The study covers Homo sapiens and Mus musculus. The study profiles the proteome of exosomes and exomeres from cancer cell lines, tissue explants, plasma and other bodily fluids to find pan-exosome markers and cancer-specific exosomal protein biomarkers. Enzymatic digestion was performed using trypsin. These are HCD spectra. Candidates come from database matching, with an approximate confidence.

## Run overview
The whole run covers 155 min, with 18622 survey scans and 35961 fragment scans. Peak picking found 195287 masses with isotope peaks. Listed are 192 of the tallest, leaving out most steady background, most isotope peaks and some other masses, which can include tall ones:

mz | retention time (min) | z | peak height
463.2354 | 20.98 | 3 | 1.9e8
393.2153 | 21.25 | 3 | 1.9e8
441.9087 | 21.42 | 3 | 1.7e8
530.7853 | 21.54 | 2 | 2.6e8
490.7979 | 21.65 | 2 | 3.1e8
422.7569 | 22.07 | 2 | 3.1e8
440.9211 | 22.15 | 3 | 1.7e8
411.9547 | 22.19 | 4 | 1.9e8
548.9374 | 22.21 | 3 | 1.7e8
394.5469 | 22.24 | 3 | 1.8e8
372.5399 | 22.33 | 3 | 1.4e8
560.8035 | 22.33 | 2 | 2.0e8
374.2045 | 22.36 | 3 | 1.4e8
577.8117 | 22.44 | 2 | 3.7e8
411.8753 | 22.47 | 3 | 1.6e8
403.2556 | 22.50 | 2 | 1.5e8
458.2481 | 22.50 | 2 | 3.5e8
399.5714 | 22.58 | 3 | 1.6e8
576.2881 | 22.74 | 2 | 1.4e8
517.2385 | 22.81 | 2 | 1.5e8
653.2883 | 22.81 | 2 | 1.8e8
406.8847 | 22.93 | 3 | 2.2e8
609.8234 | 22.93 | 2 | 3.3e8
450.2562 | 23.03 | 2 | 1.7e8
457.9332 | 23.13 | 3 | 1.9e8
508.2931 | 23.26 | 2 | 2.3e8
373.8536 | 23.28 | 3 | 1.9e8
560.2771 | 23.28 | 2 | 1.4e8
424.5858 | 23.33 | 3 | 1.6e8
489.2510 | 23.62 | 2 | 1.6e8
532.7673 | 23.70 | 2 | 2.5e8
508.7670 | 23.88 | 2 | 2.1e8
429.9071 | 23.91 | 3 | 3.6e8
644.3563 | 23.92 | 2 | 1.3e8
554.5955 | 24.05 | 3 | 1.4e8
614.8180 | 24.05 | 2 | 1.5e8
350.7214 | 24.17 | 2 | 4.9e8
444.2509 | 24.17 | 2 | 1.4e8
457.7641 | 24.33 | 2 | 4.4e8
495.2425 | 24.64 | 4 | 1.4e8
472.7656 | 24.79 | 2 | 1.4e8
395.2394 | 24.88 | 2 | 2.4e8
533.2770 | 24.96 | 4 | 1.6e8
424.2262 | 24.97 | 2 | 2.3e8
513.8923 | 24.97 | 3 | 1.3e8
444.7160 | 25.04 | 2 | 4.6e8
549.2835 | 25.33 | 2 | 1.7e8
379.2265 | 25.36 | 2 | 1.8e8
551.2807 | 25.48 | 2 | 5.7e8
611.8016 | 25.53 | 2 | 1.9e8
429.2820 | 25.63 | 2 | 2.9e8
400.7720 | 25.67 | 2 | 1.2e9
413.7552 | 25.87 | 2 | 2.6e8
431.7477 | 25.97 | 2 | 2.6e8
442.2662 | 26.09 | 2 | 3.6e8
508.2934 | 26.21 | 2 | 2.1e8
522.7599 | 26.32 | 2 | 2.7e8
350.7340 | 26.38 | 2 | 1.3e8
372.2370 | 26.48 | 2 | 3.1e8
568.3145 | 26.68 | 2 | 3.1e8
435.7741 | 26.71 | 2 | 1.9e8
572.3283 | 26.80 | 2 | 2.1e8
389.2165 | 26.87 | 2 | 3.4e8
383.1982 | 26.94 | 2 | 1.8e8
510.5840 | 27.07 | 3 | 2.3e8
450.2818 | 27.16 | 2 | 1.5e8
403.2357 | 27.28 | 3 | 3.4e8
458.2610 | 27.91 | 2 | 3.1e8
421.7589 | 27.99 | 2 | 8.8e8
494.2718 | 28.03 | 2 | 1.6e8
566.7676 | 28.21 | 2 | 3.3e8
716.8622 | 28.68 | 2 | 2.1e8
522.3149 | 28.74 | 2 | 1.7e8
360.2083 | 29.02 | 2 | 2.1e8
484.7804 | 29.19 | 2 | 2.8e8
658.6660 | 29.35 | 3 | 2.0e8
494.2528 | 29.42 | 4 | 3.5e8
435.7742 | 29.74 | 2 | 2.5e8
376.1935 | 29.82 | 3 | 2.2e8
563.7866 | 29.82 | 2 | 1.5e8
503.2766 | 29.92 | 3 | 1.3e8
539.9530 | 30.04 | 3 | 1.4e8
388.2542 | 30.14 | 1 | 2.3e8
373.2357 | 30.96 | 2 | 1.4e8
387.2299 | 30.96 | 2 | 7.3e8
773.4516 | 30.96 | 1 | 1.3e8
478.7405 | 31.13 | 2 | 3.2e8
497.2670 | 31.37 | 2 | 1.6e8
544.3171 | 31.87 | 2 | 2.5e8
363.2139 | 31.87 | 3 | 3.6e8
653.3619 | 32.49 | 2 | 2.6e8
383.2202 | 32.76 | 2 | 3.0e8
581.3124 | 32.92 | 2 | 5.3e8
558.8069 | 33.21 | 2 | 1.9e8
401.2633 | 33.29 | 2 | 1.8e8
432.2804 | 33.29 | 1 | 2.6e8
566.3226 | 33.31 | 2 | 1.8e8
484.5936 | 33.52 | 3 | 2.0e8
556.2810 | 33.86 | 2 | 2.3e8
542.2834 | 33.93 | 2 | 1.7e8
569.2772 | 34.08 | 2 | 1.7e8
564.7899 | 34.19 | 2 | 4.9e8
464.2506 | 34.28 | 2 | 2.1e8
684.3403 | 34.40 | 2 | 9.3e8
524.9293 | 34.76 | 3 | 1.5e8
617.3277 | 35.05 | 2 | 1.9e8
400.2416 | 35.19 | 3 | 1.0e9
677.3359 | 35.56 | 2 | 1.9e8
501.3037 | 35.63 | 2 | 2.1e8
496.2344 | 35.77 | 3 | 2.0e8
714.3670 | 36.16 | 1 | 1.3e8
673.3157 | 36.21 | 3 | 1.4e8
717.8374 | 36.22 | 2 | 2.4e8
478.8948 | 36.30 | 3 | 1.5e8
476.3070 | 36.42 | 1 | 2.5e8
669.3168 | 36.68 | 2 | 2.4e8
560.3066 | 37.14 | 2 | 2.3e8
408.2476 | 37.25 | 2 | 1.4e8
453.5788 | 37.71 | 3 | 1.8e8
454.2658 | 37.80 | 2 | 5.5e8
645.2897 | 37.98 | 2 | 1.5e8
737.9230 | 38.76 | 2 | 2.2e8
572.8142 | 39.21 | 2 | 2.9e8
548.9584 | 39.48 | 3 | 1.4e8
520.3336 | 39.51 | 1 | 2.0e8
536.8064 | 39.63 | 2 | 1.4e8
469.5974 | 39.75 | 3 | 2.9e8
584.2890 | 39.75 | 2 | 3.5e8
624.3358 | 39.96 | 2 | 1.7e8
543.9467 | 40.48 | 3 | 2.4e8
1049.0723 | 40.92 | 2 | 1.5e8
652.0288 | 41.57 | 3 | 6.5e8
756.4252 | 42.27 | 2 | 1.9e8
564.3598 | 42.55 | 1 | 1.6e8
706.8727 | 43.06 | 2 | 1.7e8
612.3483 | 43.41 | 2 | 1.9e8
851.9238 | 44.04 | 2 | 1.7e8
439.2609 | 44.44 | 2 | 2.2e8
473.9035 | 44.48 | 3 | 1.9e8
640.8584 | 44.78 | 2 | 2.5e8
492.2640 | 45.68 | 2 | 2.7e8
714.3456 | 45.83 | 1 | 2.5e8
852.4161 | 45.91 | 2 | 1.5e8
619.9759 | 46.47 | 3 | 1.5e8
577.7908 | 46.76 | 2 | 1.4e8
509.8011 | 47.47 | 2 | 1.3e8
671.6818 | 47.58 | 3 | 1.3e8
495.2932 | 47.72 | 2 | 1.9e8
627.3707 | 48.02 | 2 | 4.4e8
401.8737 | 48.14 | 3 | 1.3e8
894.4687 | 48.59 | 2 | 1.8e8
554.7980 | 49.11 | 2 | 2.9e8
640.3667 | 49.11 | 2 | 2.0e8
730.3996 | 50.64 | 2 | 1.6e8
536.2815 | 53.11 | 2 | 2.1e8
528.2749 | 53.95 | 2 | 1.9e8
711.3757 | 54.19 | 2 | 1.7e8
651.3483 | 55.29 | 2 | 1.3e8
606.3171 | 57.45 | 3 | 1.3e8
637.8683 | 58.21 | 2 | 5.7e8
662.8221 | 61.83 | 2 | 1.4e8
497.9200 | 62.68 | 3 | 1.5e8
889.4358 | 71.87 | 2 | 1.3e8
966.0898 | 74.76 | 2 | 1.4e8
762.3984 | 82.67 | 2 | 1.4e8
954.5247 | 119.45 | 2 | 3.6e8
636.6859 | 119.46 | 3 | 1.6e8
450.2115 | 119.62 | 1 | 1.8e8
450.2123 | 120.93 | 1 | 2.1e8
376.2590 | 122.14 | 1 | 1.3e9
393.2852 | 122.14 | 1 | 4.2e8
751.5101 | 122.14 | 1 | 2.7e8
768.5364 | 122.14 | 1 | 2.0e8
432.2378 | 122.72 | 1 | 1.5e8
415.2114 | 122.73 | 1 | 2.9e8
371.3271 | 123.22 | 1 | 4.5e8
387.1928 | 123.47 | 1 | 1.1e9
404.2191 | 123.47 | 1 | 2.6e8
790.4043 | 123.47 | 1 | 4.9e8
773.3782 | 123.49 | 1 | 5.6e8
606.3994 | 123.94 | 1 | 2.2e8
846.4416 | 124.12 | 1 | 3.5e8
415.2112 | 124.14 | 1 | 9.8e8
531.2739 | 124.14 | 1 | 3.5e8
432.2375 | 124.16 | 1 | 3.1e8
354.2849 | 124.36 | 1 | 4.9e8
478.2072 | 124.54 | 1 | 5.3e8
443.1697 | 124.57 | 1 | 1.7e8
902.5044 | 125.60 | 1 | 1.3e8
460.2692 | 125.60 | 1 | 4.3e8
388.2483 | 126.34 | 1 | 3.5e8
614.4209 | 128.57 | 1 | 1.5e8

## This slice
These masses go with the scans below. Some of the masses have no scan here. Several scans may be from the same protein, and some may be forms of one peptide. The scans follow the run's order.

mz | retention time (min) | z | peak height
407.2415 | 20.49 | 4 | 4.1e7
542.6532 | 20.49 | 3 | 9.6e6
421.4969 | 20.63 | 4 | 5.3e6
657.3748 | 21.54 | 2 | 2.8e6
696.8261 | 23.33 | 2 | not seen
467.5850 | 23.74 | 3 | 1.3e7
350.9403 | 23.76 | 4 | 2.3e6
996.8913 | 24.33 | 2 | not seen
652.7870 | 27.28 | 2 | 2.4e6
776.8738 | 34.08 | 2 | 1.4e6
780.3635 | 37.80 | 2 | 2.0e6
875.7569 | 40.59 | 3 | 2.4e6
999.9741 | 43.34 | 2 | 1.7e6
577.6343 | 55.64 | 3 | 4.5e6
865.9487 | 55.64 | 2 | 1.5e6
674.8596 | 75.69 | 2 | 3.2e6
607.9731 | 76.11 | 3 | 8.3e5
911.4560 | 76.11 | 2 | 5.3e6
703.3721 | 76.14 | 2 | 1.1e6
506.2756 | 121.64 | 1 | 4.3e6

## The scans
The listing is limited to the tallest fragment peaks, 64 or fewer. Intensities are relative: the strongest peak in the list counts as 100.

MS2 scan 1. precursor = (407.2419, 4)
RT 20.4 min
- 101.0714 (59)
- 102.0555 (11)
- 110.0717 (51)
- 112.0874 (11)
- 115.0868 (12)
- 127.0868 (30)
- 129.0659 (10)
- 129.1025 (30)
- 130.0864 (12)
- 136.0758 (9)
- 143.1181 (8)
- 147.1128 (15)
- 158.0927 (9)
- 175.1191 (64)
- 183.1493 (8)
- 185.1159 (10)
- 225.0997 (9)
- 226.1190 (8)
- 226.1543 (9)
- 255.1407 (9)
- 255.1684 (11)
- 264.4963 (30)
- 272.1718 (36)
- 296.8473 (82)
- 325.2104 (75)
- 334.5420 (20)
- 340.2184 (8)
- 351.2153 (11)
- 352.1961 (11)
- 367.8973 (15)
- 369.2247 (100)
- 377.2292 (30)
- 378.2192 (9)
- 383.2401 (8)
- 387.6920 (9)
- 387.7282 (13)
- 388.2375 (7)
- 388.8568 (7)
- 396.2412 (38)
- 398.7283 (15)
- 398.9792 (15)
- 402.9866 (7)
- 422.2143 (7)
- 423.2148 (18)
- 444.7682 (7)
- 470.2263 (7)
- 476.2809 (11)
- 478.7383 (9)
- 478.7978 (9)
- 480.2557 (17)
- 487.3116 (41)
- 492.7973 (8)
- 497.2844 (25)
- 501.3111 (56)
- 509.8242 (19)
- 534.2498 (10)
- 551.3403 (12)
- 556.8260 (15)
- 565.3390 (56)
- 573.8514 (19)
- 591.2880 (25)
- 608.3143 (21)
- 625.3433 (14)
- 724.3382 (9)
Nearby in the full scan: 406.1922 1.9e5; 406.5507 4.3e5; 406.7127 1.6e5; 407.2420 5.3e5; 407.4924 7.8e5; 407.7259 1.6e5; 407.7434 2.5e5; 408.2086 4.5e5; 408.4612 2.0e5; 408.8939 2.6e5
Candidates:
1. RRRPPQPIQQPPR, probability 0.99
Interpreted peaks:
369.22 → y3+
296.85 → b7+++
175.12 → y1+
101.07 → imm Q
565.34 → b9++
501.31 → b8++
396.24 → b6++
272.17 → y2+
264.50 → b6+++
377.23 → b9+++
497.28 → y4+
608.31 → y5-NH3+
334.54 → b8+++
480.26 → y4-NH3+
556.83 → b9-NH3++
625.34 → y5+
387.73 → b6-NH3++
351.22 → y3-H2O+
352.20 → y3-NH3+
112.09 → imm R-NH3
185.12 → y3++
158.09 → y1-NH3+
226.15 → b3-H2O++
492.80 → b8-NH3++
226.12 → int. PQ
402.99 → precursor-NH3++++
444.77 → b7++

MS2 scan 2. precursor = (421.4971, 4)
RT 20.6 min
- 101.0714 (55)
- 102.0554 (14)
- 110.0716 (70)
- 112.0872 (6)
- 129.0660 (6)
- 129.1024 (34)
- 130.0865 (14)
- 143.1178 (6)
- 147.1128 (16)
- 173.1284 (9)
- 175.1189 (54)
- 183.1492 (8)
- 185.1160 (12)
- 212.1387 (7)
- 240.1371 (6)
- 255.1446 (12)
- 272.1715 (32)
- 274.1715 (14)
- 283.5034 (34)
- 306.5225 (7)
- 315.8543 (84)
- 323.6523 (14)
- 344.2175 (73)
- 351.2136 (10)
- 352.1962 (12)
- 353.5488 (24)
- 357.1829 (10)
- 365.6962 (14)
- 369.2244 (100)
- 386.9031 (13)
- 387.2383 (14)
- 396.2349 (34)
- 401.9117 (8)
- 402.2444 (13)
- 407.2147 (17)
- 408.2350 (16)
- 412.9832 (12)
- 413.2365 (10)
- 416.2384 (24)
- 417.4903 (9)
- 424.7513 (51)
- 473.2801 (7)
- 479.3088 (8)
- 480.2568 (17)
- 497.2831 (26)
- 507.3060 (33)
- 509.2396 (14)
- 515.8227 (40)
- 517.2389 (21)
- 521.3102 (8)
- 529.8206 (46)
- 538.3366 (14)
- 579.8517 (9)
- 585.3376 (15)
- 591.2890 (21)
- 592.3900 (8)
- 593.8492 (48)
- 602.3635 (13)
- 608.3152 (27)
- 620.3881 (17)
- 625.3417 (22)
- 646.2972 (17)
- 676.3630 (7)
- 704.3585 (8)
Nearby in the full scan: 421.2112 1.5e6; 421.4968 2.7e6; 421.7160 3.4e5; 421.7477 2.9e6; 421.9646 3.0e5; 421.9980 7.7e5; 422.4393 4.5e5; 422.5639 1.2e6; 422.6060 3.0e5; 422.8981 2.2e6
Compared with scan 1, the neutral mass is about 57.02 Da heavier. The peaks in common include scan 1's y1+, y2+, y3+, y3++, y4+ and y5+. Shifted by that mass, divided by the ion's charge: that scan's b6++ to 424.75, b6+++ to 283.50, b7++ to 473.28, b7+++ to 315.85, b8++ to 529.82.
Candidates:
1. [Carbamidomethyl]-RRRPPQPIQQPPR, probability 0.70
Interpreted peaks:
369.22 → y3+
315.85 → b7+++
101.07 → imm Q
175.12 → y1+
424.75 → b6++
593.85 → b9++
529.82 → b8++
396.23 → b9+++
283.50 → b6+++
272.17 → y2+
608.32 → y5-NH3+
497.28 → y4+
416.24 → b6-NH3++
353.55 → b8+++
625.34 → y5+
480.26 → y4-NH3+
585.34 → b9-NH3++
185.12 → y3++
352.20 → y3-NH3+
255.14 → y2-NH3+
351.21 → y3-H2O+
521.31 → b8-NH3++
473.28 → b7++
112.09 → imm R-NH3

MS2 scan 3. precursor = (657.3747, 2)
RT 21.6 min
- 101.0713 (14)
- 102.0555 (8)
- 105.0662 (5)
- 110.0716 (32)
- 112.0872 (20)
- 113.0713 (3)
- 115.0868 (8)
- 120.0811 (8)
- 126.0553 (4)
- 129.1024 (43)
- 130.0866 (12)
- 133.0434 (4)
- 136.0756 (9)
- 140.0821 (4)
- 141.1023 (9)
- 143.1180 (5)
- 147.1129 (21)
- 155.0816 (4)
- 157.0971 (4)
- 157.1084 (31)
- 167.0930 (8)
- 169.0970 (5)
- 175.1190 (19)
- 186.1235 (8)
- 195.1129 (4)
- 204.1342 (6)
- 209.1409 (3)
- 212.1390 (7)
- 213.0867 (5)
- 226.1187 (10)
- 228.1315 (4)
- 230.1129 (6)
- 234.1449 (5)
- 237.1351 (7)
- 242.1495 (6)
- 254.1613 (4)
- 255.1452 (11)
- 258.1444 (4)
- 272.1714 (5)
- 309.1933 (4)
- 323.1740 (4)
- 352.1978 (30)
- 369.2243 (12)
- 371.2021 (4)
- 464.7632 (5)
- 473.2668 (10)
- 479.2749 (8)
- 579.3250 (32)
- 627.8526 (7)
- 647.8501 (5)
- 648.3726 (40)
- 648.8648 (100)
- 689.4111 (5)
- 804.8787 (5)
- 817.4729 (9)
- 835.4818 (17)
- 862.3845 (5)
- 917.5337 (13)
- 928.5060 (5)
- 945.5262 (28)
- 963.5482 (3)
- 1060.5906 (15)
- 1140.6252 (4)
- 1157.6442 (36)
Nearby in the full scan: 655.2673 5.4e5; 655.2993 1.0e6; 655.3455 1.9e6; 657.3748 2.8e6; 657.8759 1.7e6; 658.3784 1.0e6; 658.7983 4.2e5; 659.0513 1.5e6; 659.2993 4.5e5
Compared with scan 1, the neutral mass is about 312.20 Da lighter. Shared peaks include scan 1's y1+, y2+ and y3+.
Candidates:
1. RPPQPIQQPPR, probability 0.99
Interpreted peaks:
648.86 → precursor-NH3++
648.37 → precursor-H2O++
1157.64 → y10+
579.33 → y10++
157.11 → y1-H2O+
352.20 → y3-NH3+
945.53 → b8+
112.09 → imm R-NH3
175.12 → y1+
835.48 → y7+
1060.59 → y9+
101.07 → imm Q
917.53 → a8+
369.22 → y3+
255.15 → y2-NH3+
226.12 → int. PQ
473.27 → b8++
817.47 → b7+
479.27 → b4+
237.14 → b2-NH3+
242.15 → int. IQ
689.41 → b6+
928.51 → b8-NH3+
272.17 → y2+
195.11 → int. PP
254.16 → b2+
1140.63 → y10-NH3+
323.17 → int. PPQ

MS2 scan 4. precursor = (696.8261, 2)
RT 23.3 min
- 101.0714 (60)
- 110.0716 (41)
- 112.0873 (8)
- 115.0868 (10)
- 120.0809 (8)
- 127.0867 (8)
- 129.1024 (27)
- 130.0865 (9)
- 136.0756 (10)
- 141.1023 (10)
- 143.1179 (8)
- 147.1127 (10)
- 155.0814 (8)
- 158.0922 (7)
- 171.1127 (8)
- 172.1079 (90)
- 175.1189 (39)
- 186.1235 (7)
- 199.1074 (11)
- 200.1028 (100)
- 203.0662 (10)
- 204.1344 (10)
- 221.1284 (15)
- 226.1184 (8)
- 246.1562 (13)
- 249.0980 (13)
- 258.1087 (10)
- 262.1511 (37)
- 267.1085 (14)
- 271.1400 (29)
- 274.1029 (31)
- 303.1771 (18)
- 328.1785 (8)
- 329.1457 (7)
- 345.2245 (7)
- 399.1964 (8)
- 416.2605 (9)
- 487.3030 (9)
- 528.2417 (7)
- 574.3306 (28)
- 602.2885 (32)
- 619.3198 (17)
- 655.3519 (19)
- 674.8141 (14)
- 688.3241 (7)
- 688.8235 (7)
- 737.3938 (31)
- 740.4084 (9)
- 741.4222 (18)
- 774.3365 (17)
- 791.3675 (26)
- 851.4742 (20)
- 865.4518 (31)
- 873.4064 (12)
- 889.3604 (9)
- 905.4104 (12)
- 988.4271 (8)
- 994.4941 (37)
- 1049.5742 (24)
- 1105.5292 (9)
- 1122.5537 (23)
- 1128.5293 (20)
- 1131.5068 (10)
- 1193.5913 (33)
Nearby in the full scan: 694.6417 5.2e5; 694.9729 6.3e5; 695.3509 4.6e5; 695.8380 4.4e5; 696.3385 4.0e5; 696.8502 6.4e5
Candidates:
1. TFRVDGDNPESR, probability 0.90
Interpreted peaks:
175.12 → y1+
262.15 → y2+
602.29 → y5+
791.37 → b7+
774.34 → y7+
619.32 → b5+
221.13 → a2+
905.41 → b8+
1131.51 → b10+
889.36 → y8+
120.08 → imm F
112.09 → imm R-NH3
988.43 → y9+
158.09 → y1-NH3+

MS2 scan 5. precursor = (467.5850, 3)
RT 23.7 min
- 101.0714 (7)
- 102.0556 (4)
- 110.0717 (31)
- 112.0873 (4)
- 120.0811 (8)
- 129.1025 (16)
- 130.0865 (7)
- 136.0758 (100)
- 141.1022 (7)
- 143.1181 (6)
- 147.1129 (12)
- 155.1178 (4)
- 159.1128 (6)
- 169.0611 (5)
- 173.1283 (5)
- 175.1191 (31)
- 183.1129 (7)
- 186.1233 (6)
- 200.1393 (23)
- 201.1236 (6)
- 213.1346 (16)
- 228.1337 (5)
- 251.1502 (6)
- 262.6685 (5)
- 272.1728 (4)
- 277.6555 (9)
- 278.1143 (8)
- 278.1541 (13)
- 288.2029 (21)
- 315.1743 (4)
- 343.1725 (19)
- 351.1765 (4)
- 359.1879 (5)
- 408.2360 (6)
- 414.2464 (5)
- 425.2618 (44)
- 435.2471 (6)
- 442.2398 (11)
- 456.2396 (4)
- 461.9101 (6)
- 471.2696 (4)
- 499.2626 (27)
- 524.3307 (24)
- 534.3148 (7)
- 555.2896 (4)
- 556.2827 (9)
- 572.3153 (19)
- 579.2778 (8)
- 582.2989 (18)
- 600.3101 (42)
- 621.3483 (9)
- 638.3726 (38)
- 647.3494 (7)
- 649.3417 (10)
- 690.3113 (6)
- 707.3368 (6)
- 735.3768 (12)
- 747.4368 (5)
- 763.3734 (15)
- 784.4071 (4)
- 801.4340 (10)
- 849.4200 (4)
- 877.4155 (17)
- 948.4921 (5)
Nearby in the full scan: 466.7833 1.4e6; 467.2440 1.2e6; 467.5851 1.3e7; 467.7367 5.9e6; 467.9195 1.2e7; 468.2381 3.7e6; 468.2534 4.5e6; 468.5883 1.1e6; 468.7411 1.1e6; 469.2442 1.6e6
Candidates:
1. RGEVGTYNVHLR, probability 0.99
Interpreted peaks:
136.08 → imm Y
425.26 → y3+
600.31 → b6+
638.37 → y5+
110.07 → imm H
175.12 → y1+
499.26 → b5+
524.33 → y4+
288.20 → y2+
343.17 → b3+
572.32 → a6+
582.30 → b6-H2O+
877.42 → b8+
213.13 → y3++
763.37 → b7+
735.38 → a7+
442.24 → b4+
801.43 → y6+
621.35 → y5-NH3+
278.11 → int. YN
408.24 → y3-NH3+
461.91 → precursor-NH3+++
251.15 → int. HL
262.67 → y4++
414.25 → a4+
351.18 → int. NVH
315.17 → a3+
471.27 → a5+
784.41 → y6-NH3+
102.06 → imm E
849.42 → a8+
112.09 → imm R-NH3

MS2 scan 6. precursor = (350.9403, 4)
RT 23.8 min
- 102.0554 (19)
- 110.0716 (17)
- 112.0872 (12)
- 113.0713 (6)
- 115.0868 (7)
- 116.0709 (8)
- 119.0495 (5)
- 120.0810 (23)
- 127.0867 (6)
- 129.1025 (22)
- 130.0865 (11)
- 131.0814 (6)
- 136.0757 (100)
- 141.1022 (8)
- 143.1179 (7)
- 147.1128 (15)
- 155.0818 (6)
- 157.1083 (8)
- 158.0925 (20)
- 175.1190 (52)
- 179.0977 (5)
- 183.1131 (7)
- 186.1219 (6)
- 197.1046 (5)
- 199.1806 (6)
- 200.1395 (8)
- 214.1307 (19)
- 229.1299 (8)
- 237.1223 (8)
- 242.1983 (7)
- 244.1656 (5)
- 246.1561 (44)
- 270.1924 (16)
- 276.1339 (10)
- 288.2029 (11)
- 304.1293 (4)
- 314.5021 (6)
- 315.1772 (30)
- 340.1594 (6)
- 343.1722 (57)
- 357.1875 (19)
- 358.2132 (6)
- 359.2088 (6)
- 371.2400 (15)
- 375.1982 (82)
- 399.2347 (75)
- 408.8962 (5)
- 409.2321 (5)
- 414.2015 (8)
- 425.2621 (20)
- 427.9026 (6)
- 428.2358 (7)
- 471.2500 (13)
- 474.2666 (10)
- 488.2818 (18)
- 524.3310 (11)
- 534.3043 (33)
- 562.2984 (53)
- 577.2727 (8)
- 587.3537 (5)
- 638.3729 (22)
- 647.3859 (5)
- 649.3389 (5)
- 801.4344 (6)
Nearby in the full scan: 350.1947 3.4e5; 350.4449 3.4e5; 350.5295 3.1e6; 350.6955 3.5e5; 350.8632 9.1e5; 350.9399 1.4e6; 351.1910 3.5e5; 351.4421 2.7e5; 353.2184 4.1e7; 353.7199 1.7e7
The same neutral mass as scan 5, at another charge and at about the same time. Shared peaks include scan 5's b3+, y1+, y2+, y3+, y4+, y5+ and y6+.
Candidates:
1. RGEVGTYNVHLR, probability 0.99
Interpreted peaks:
136.08 → imm Y
343.17 → b3+
175.12 → y1+
315.18 → a3+
638.37 → y5+
158.09 → y1-NH3+
425.26 → y3+
214.13 → b2+
102.06 → imm E
110.07 → imm H
270.19 → y2-H2O+
471.25 → y8-H2O++
112.09 → imm R-NH3
524.33 → y4+
288.20 → y2+
157.11 → y1-H2O+
801.43 → y6+
197.10 → b2-NH3+

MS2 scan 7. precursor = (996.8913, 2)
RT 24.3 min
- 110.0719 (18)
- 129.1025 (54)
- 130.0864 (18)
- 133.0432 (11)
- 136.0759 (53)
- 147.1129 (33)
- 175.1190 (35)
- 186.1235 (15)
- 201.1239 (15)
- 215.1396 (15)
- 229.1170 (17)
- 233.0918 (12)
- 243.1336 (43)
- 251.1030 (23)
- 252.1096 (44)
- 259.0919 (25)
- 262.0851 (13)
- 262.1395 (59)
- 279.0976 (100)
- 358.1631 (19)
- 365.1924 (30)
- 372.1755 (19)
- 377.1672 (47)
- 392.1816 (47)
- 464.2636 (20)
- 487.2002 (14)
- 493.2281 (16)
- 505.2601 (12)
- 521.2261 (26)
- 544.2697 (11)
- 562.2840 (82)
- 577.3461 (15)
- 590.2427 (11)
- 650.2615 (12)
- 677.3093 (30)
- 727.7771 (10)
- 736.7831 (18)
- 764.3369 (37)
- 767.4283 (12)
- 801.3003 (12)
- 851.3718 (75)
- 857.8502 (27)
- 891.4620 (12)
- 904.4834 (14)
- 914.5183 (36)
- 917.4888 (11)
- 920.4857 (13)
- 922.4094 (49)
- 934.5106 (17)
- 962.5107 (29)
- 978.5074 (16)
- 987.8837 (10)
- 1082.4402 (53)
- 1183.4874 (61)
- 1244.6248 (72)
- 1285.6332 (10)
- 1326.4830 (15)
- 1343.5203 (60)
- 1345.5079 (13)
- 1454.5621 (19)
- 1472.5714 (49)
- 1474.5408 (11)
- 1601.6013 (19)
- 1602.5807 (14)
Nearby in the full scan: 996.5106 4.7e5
Candidates:
1. YDLEEC[Carbamidomethyl]TC[Carbamidomethyl]ASSDGKDDK, probability 0.99
Interpreted peaks:
279.10 → b2+
562.28 → y5+
851.37 → y8+
1183.49 → y11+
1343.52 → y12+
262.14 → y2+
129.10 → y1-H2O+
1082.44 → y10+
136.08 → imm Y
922.41 → y9+
1472.57 → y13+
377.17 → y3+
392.18 → b3+
243.13 → int. LE
764.34 → y7+
147.11 → y1+
677.31 → y6+
857.85 → y15++
521.23 → b4+
259.09 → int. EE
251.10 → a2+
372.18 → int. LEE
1601.60 → y14+
358.16 → int. DLE
1454.56 → y13-H2O+
736.78 → y13++
130.09 → y1-NH3+
229.12 → int. DL
493.23 → a4+
186.12 → int. GK
201.12 → int. DL-CO
1326.48 → y12-NH3+
215.14 → int. LE-CO
487.20 → int. DLEE
262.09 → int. C[Carbamidomethyl]T
650.26 → b5+
801.30 → y14++
505.26 → y4+
544.27 → y5-H2O+
133.04 → imm C(cam)
987.88 → precursor-H2O++
727.78 → y13-H2O++

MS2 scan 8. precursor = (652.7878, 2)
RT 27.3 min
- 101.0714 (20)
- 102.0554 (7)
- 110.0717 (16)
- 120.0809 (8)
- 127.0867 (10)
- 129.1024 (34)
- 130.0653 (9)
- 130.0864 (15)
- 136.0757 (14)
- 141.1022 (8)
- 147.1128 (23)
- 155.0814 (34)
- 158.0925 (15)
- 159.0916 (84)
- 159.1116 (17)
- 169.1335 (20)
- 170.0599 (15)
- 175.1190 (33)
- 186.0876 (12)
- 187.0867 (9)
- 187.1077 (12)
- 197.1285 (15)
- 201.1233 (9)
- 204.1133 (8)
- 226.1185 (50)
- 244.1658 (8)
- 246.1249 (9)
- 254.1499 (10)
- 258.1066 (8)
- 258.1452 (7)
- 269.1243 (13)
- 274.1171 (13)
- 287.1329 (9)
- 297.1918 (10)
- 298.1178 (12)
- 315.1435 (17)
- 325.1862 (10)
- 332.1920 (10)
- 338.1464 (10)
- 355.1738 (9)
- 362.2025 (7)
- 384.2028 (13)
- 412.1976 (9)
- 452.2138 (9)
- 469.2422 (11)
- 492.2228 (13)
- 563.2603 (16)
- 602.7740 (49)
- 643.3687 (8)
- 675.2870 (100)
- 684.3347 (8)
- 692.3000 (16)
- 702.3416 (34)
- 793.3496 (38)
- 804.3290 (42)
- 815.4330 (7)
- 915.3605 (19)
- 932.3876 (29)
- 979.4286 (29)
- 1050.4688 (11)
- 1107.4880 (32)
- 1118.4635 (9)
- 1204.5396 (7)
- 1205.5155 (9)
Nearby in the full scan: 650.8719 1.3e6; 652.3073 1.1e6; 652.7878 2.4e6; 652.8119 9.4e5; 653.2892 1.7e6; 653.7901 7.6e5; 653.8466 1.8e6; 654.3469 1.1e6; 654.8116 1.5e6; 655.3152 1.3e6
Candidates:
1. VSWQEPQC[Carbamidomethyl]DR, probability 0.99
Interpreted peaks:
675.29 → y5+
159.09 → imm W
804.33 → y6+
175.12 → y1+
932.39 → y7+
101.07 → imm Q
915.36 → y7-NH3+
159.11 → a2+
158.09 → y1-NH3+
187.11 → b2+
338.15 → y5++
1118.46 → y8+
355.17 → b3-H2O+
102.06 → imm E
Probable second peptide in the scan: VPGAWTEAC[Carbamidomethyl]GQK/2 at m/z 652.31, with y1+ 147.11, b2+ 197.13, b3+ 254.15, b4+ 325.19, y3+ 332.19, y4+ 492.22, y5+ 563.26, y6+ 692.30, y7+ 793.35, y8+ 979.43, y9+ 1050.47, y10+ 1107.49, y11+ 1204.54

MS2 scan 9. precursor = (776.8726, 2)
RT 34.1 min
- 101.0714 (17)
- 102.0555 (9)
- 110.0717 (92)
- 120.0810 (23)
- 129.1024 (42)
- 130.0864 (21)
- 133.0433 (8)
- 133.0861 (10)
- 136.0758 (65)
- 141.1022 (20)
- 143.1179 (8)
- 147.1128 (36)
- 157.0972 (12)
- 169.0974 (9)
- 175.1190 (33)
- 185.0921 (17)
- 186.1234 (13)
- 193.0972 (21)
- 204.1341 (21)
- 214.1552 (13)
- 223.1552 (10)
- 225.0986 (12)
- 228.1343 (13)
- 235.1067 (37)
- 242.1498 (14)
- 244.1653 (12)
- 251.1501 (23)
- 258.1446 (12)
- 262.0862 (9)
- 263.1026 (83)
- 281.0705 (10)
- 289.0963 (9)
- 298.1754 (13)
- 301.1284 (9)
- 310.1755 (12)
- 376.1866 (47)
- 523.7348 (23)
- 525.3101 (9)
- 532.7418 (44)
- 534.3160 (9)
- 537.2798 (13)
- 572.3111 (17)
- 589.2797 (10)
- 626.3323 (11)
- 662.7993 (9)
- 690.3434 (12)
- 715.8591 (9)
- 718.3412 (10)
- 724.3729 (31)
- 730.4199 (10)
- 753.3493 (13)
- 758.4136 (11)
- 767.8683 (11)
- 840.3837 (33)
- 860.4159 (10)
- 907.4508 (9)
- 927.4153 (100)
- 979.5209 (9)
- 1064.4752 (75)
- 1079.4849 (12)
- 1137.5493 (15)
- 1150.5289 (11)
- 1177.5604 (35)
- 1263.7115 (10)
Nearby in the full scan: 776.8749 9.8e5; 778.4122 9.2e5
Candidates:
1. DFILHSSSEYAQR, probability 0.99
Interpreted peaks:
927.42 → y8+
110.07 → imm H
263.10 → b2+
1064.48 → y9+
136.08 → imm Y
376.19 → b3+
532.74 → y9++
235.11 → a2+
1177.56 → y10+
840.38 → y7+
175.12 → y1+
523.73 → y9-H2O++
251.15 → int. LH
120.08 → imm F
101.07 → imm Q
753.35 → y6+
537.28 → y4+
225.10 → int. HS
626.33 → b5+
767.87 → precursor-H2O++
589.28 → y10++
223.16 → int. LH-CO
102.06 → imm E

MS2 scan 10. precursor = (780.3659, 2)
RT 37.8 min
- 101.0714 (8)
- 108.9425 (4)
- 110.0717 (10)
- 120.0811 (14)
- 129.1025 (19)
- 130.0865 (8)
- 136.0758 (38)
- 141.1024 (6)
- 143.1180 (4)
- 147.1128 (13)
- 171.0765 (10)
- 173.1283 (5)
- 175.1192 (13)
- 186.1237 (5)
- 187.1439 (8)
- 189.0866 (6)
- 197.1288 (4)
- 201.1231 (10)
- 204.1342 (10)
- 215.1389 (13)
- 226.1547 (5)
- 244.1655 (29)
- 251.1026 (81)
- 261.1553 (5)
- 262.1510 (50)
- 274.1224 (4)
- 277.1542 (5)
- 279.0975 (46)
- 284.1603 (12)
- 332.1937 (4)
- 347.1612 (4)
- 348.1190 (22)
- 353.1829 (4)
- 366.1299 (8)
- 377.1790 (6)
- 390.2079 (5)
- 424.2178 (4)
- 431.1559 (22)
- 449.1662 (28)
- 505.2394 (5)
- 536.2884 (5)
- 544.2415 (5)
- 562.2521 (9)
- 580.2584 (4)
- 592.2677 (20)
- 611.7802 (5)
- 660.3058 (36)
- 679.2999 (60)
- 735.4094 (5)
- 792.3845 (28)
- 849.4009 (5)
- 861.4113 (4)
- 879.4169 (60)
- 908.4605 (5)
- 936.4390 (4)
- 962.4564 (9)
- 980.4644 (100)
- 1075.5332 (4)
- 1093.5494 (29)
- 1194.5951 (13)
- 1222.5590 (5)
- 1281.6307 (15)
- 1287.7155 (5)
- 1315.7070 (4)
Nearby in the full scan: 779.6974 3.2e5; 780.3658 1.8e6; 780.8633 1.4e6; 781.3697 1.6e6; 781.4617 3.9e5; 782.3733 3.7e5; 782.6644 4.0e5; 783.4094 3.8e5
Candidates:
1. DYSTLTSLSSQDSR, probability 0.99
Interpreted peaks:
980.46 → y9+
251.10 → a2+
879.42 → y8+
679.30 → y6+
262.15 → y2+
279.10 → b2+
136.08 → imm Y
1093.55 → y10+
792.38 → y7+
449.17 → b4-H2O+
348.12 → b3-H2O+
592.27 → y5+
1281.63 → y12+
215.14 → int. TL
1194.60 → y11+
175.12 → y1+
171.08 → int. ST-H2O
201.12 → int. SL
962.46 → y9-H2O+
562.25 → b5-H2O+
101.07 → imm Q
366.13 → b3+
187.14 → int. TL-CO
189.09 → int. ST
377.18 → y3+
505.24 → y4+
173.13 → int. SL-CO
580.26 → b5+
1075.53 → y10-H2O+
197.13 → int. TL-H2O
861.41 → y8-H2O+

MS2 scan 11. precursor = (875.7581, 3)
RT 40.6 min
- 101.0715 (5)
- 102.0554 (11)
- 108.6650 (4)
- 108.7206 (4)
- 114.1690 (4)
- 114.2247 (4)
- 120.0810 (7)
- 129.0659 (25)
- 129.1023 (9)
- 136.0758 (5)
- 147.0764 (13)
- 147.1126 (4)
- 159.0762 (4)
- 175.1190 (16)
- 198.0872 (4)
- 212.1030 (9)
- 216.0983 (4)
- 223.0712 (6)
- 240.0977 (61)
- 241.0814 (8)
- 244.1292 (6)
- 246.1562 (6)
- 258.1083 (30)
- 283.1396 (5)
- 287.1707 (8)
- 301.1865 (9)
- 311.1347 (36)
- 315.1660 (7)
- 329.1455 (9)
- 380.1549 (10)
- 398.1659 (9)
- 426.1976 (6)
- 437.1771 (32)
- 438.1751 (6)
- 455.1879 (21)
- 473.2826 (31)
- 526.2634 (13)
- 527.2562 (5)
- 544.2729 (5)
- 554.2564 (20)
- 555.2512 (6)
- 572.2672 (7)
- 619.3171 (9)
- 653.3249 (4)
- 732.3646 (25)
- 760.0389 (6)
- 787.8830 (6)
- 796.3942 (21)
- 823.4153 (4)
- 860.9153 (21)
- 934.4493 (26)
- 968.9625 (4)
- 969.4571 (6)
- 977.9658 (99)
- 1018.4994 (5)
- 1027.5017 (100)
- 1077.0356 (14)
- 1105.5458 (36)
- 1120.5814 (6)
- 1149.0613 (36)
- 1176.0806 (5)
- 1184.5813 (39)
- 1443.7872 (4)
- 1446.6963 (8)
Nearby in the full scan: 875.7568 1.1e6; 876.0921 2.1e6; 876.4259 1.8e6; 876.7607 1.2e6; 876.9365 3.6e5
Candidates:
1. EQASGVVSFEQPEYSVSRGDQVAR, probability 0.99
Interpreted peaks:
1027.50 → y18++
977.97 → y17++
240.10 → b2-H2O+
1184.58 → y22++
1149.06 → y21++
311.13 → b3-H2O+
1105.55 → y20++
473.28 → y4+
258.11 → b2+
934.45 → y16++
732.36 → y13++
796.39 → y14++
455.19 → b5-H2O+
860.92 → y15++
554.26 → b6-H2O+
175.12 → y1+
1077.04 → y19++
102.06 → a1+
329.15 → b3+
619.32 → y11++
398.17 → b4-H2O+
241.08 → b2-NH3+
1446.70 → y13-NH3+
315.17 → int. ASGV
572.27 → b6+
120.08 → imm F
244.13 → int. SGV
787.88 → y14-NH3++
969.46 → y17-NH3++
246.16 → y2+
1018.50 → y18-H2O++
101.07 → imm Q
544.27 → a6+
136.08 → imm Y
198.09 → int. ASG-H2O
159.08 → int. AS
216.10 → int. ASG
653.32 → b7-H2O+
968.96 → y17-H2O++

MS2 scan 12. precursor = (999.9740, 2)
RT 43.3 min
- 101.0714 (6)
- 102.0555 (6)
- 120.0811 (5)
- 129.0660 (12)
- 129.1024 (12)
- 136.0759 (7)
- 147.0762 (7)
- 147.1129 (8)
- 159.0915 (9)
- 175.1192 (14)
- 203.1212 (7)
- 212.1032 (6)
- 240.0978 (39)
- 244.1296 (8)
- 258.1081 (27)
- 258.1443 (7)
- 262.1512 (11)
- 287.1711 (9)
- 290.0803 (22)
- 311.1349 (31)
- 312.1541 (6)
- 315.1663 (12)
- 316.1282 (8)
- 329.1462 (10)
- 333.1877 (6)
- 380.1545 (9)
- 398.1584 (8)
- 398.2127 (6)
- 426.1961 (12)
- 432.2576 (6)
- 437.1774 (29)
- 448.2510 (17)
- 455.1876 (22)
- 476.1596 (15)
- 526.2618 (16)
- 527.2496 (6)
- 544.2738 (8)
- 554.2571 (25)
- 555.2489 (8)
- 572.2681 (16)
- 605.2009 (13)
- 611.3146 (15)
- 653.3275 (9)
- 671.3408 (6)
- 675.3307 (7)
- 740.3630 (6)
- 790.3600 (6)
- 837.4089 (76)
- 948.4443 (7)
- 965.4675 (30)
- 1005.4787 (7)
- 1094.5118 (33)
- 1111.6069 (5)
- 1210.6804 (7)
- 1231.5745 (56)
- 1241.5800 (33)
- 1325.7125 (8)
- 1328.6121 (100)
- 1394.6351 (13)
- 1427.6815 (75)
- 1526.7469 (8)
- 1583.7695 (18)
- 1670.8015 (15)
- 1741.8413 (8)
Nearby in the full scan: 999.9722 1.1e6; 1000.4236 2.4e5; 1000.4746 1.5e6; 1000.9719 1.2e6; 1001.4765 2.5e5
Compared with scan 11, the neutral mass is about 626.32 Da lighter. Shared peaks include scan 11's b2+, b3+, b6+ and y1+.
Candidates:
1. EQASGVVSFEQPEYSVSR, probability 0.99
Interpreted peaks:
1328.61 → y11+
837.41 → y7+
1427.68 → y12+
240.10 → b2-H2O+
1241.58 → y10+
1094.51 → y9+
311.13 → b3-H2O+
965.47 → y8+
258.11 → b2+
554.26 → b6-H2O+
455.19 → b5-H2O+
1583.77 → y14+
448.25 → y4+
572.27 → b6+
611.31 → y5+
1670.80 → y15+
175.12 → y1+
315.17 → int. ASGV
262.15 → y2+
329.15 → b3+
653.33 → b7-H2O+
1526.75 → y13+
544.27 → a6+
1741.84 → y16+
244.13 → int. SGV
948.44 → y8-NH3+
136.08 → imm Y
101.07 → imm Q
671.34 → b7+
102.06 → a1+
740.36 → y6+
120.08 → imm F

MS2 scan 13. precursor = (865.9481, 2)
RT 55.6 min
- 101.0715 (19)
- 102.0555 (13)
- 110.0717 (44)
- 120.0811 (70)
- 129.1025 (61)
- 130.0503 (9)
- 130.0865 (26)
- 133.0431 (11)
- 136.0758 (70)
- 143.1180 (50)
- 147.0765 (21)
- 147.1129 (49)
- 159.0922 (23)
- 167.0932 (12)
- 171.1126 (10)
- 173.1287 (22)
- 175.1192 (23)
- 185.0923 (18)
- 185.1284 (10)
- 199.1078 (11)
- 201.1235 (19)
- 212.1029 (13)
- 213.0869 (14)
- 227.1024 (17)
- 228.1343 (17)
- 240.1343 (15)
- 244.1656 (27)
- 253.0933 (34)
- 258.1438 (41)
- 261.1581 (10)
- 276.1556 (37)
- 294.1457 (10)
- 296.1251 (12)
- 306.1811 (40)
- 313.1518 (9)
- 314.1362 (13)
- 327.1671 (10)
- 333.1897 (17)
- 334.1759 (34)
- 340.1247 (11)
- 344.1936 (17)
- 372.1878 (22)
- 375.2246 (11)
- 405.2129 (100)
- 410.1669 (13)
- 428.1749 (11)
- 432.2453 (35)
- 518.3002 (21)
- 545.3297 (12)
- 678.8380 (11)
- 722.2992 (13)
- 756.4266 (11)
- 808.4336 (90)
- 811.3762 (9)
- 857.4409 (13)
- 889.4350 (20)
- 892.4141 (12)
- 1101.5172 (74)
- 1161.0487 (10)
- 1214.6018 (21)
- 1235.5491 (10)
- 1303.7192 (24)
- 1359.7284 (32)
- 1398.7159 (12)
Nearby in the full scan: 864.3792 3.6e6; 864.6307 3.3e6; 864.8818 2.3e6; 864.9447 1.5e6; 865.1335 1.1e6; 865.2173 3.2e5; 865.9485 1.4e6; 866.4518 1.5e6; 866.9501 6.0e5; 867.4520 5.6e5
Candidates:
1. DPTNPFRFPNIGVEK, probability 0.99
Interpreted peaks:
808.43 → y14++
120.08 → imm F
129.10 → y1-H2O+
147.11 → y1+
258.14 → y2-H2O+
276.16 → y2+
432.25 → y4+
130.09 → y1-NH3+
1303.72 → y11+
185.09 → a2+
213.09 → b2+
857.44 → precursor-NH3++
410.17 → b4-H2O+
314.14 → b3+
102.06 → imm E
545.33 → y5+
296.13 → b3-H2O+
678.84 → b12++
428.17 → b4+
756.43 → y7+
375.22 → y3+
811.38 → b7-NH3+
313.15 → int. PTN

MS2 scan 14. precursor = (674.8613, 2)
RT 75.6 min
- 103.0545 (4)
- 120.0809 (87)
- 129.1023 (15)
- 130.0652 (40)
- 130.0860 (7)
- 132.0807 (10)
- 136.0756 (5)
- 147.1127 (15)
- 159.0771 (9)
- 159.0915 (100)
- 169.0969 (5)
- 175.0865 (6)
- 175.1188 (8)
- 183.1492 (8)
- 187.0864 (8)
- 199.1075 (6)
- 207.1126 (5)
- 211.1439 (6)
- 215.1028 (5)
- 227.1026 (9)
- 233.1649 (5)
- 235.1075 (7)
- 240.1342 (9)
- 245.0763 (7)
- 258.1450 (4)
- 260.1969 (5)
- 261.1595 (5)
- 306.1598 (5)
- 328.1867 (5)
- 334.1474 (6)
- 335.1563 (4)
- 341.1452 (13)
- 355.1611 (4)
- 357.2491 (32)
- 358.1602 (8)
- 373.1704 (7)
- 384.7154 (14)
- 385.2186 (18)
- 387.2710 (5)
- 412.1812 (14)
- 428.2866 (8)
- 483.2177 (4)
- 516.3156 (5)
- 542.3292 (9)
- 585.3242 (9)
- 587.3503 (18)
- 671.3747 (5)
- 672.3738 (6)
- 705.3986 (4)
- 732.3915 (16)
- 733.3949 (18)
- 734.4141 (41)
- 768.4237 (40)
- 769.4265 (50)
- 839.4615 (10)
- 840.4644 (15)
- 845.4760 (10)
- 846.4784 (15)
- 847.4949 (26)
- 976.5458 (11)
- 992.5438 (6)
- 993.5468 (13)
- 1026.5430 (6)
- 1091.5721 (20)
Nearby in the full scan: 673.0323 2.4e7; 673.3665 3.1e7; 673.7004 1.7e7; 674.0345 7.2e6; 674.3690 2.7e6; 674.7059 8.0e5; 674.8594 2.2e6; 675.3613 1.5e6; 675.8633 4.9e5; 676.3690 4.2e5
Candidates:
1. ASVDELFAEIVR, probability 0.99
Interpreted peaks:
120.08 → imm F
734.41 → y6+
847.49 → y7+
1091.57 → y9+
587.35 → y5+
976.55 → y8+
240.13 → b3-H2O+
159.08 → b2+
175.12 → y1+
358.16 → int. DEL
373.17 → b4+
516.32 → y4+
387.27 → y3+
258.15 → b3+
355.16 → b4-H2O+

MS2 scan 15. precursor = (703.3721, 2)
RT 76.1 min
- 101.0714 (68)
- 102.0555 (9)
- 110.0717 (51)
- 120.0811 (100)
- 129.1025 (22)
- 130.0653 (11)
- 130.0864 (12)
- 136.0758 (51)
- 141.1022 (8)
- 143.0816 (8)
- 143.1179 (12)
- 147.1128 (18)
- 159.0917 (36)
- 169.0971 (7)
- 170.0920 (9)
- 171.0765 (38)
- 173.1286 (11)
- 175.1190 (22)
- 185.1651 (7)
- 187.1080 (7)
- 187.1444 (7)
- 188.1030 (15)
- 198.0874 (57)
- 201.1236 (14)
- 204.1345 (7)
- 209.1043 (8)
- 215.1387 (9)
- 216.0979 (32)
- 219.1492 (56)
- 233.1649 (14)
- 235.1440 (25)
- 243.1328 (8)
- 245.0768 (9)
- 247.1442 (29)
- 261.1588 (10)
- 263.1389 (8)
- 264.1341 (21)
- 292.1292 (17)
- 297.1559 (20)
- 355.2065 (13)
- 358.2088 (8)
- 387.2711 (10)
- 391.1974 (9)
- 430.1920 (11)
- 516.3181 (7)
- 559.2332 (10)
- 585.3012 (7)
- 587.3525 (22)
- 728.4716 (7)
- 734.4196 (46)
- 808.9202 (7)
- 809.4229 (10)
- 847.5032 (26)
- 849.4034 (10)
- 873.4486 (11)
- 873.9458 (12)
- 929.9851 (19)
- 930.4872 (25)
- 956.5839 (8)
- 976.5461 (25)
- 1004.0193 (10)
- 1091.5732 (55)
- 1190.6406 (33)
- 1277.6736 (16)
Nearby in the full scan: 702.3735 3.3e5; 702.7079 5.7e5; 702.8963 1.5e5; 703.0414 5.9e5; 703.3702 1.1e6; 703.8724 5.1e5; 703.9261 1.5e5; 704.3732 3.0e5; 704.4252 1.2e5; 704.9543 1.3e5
Against scan 14, this peptide measures about 57.02 Da heavier. Recurring here: that scan's y1+, y3+, y4+, y5+, y6+, y7+, y8+ and y9+. Moved by the same mass: scan 14's b2+ to 216.10, b4+ to 430.19.
Candidates:
1. [Carbamidomethyl]-ASVDELFAEIVR, probability 0.85
Interpreted peaks:
120.08 → imm F
101.07 → a1+
198.09 → b2-H2O+
1091.57 → y9+
734.42 → y6+
1190.64 → y10+
216.10 → b2+
847.50 → y7+
976.55 → y8+
175.12 → y1+
587.35 → y5+
297.16 → b3-H2O+
1277.67 → y11+
188.10 → a2+
233.16 → int. LF-CO
430.19 → b4+
559.23 → b5+
261.16 → int. LF
387.27 → y3+
102.06 → imm E
215.14 → int. EL-CO
245.08 → int. DE
243.13 → int. EL
516.32 → y4+
187.11 → int. SV
169.10 → int. SV-H2O

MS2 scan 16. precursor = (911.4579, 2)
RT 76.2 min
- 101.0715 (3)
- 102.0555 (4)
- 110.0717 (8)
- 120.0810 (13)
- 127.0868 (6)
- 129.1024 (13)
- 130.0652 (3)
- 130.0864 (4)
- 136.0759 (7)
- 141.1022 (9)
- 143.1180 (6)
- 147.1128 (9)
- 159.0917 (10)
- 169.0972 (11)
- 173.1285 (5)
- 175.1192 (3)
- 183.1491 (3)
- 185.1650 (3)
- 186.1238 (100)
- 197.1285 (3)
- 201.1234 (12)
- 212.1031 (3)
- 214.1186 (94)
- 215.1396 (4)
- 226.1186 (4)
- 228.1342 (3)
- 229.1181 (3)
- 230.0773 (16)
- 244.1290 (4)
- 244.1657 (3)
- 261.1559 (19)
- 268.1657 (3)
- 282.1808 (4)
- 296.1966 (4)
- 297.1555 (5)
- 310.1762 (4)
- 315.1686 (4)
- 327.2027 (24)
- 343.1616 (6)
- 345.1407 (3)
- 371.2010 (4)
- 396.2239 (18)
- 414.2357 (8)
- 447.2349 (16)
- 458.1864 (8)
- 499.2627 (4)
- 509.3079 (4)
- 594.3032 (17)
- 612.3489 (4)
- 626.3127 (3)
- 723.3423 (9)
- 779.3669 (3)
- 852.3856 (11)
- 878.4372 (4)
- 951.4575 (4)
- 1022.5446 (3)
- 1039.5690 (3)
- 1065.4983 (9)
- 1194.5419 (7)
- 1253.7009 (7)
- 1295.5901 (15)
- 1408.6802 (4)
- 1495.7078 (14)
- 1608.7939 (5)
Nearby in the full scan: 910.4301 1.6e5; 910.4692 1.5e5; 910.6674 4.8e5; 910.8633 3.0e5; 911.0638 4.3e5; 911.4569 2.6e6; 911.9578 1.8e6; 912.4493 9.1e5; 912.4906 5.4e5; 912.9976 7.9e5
Candidates:
1. NVISLTENVEEFWNK, probability 0.99
Interpreted peaks:
186.12 → a2+
214.12 → b2+
327.20 → b3+
261.16 → y2+
396.22 → b4-H2O+
594.30 → y4+
447.23 → y3+
1295.59 → y10+
1495.71 → y12+
120.08 → imm F
129.10 → y1-H2O+
201.12 → int. IS
852.39 → y6+
159.09 → imm W
723.34 → y5+
147.11 → y1+
1065.50 → y8+
414.24 → b4+
1194.54 → y9+
343.16 → int. ENV
173.13 → int. IS-CO
1608.79 → y13+
1408.68 → y11+
130.09 → y1-NH3+
951.46 → y7+
102.06 → imm E
509.31 → b5-H2O+
215.14 → int. LT
310.18 → b3-NH3+
244.13 → y2-NH3+
197.13 → int. LT-H2O
229.12 → int. VE
345.14 → int. TEN

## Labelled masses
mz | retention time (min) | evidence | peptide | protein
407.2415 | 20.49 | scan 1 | RRRPPQPIQQPPR | Adam10
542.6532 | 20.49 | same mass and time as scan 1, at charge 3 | RRRPPQPIQQPPR | Adam10
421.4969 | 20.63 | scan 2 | [Carbamidomethyl]-RRRPPQPIQQPPR (uncertain) | Adam10, if the peptide is right
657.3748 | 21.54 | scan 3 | RPPQPIQQPPR | Adam10
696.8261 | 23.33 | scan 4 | TFRVDGDNPESR | Itgb4
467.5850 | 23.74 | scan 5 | RGEVGTYNVHLR | Itgb4
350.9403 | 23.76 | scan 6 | RGEVGTYNVHLR | Itgb4
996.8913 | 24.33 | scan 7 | YDLEEC[Carbamidomethyl]TC[Carbamidomethyl]ASSDGKDDK | Adam10
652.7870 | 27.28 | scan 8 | VSWQEPQC[Carbamidomethyl]DR | Itgb4
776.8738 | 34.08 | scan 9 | DFILHSSSEYAQR | Igsf3
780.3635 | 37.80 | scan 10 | DYSTLTSLSSQDSR | Itgb4
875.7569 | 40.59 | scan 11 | EQASGVVSFEQPEYSVSRGDQVAR | Itgb4
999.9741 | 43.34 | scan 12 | EQASGVVSFEQPEYSVSR | Itgb4
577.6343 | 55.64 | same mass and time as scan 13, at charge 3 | DPTNPFRFPNIGVEK | Adam10
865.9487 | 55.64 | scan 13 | DPTNPFRFPNIGVEK | Adam10
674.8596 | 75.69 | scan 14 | ASVDELFAEIVR | Rap2b
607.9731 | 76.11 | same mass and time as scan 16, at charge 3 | NVISLTENVEEFWNK | Itgb4
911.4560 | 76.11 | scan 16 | NVISLTENVEEFWNK | Itgb4
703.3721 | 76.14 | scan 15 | [Carbamidomethyl]-ASVDELFAEIVR | Rap2b
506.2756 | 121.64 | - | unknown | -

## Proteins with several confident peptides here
- Scans 1, 3, 7 and 13: 4 peptides of Disintegrin and metalloproteinase domain-containing protein 10 (Adam10, O35598). These scans cover residues 286-300, 576-592 and 723-735 of its 749 residues. Scan 2 may belong here too.
- Scans 4, 5, 6, 8, 10, 11, 12 and 16: 7 peptides of Integrin beta-4 (Itgb4, A2A863). These scans cover residues 206-220, 403-414, 988-1011, 1505-1518, 1542-1551 and 1685-1696 of its 1818 residues.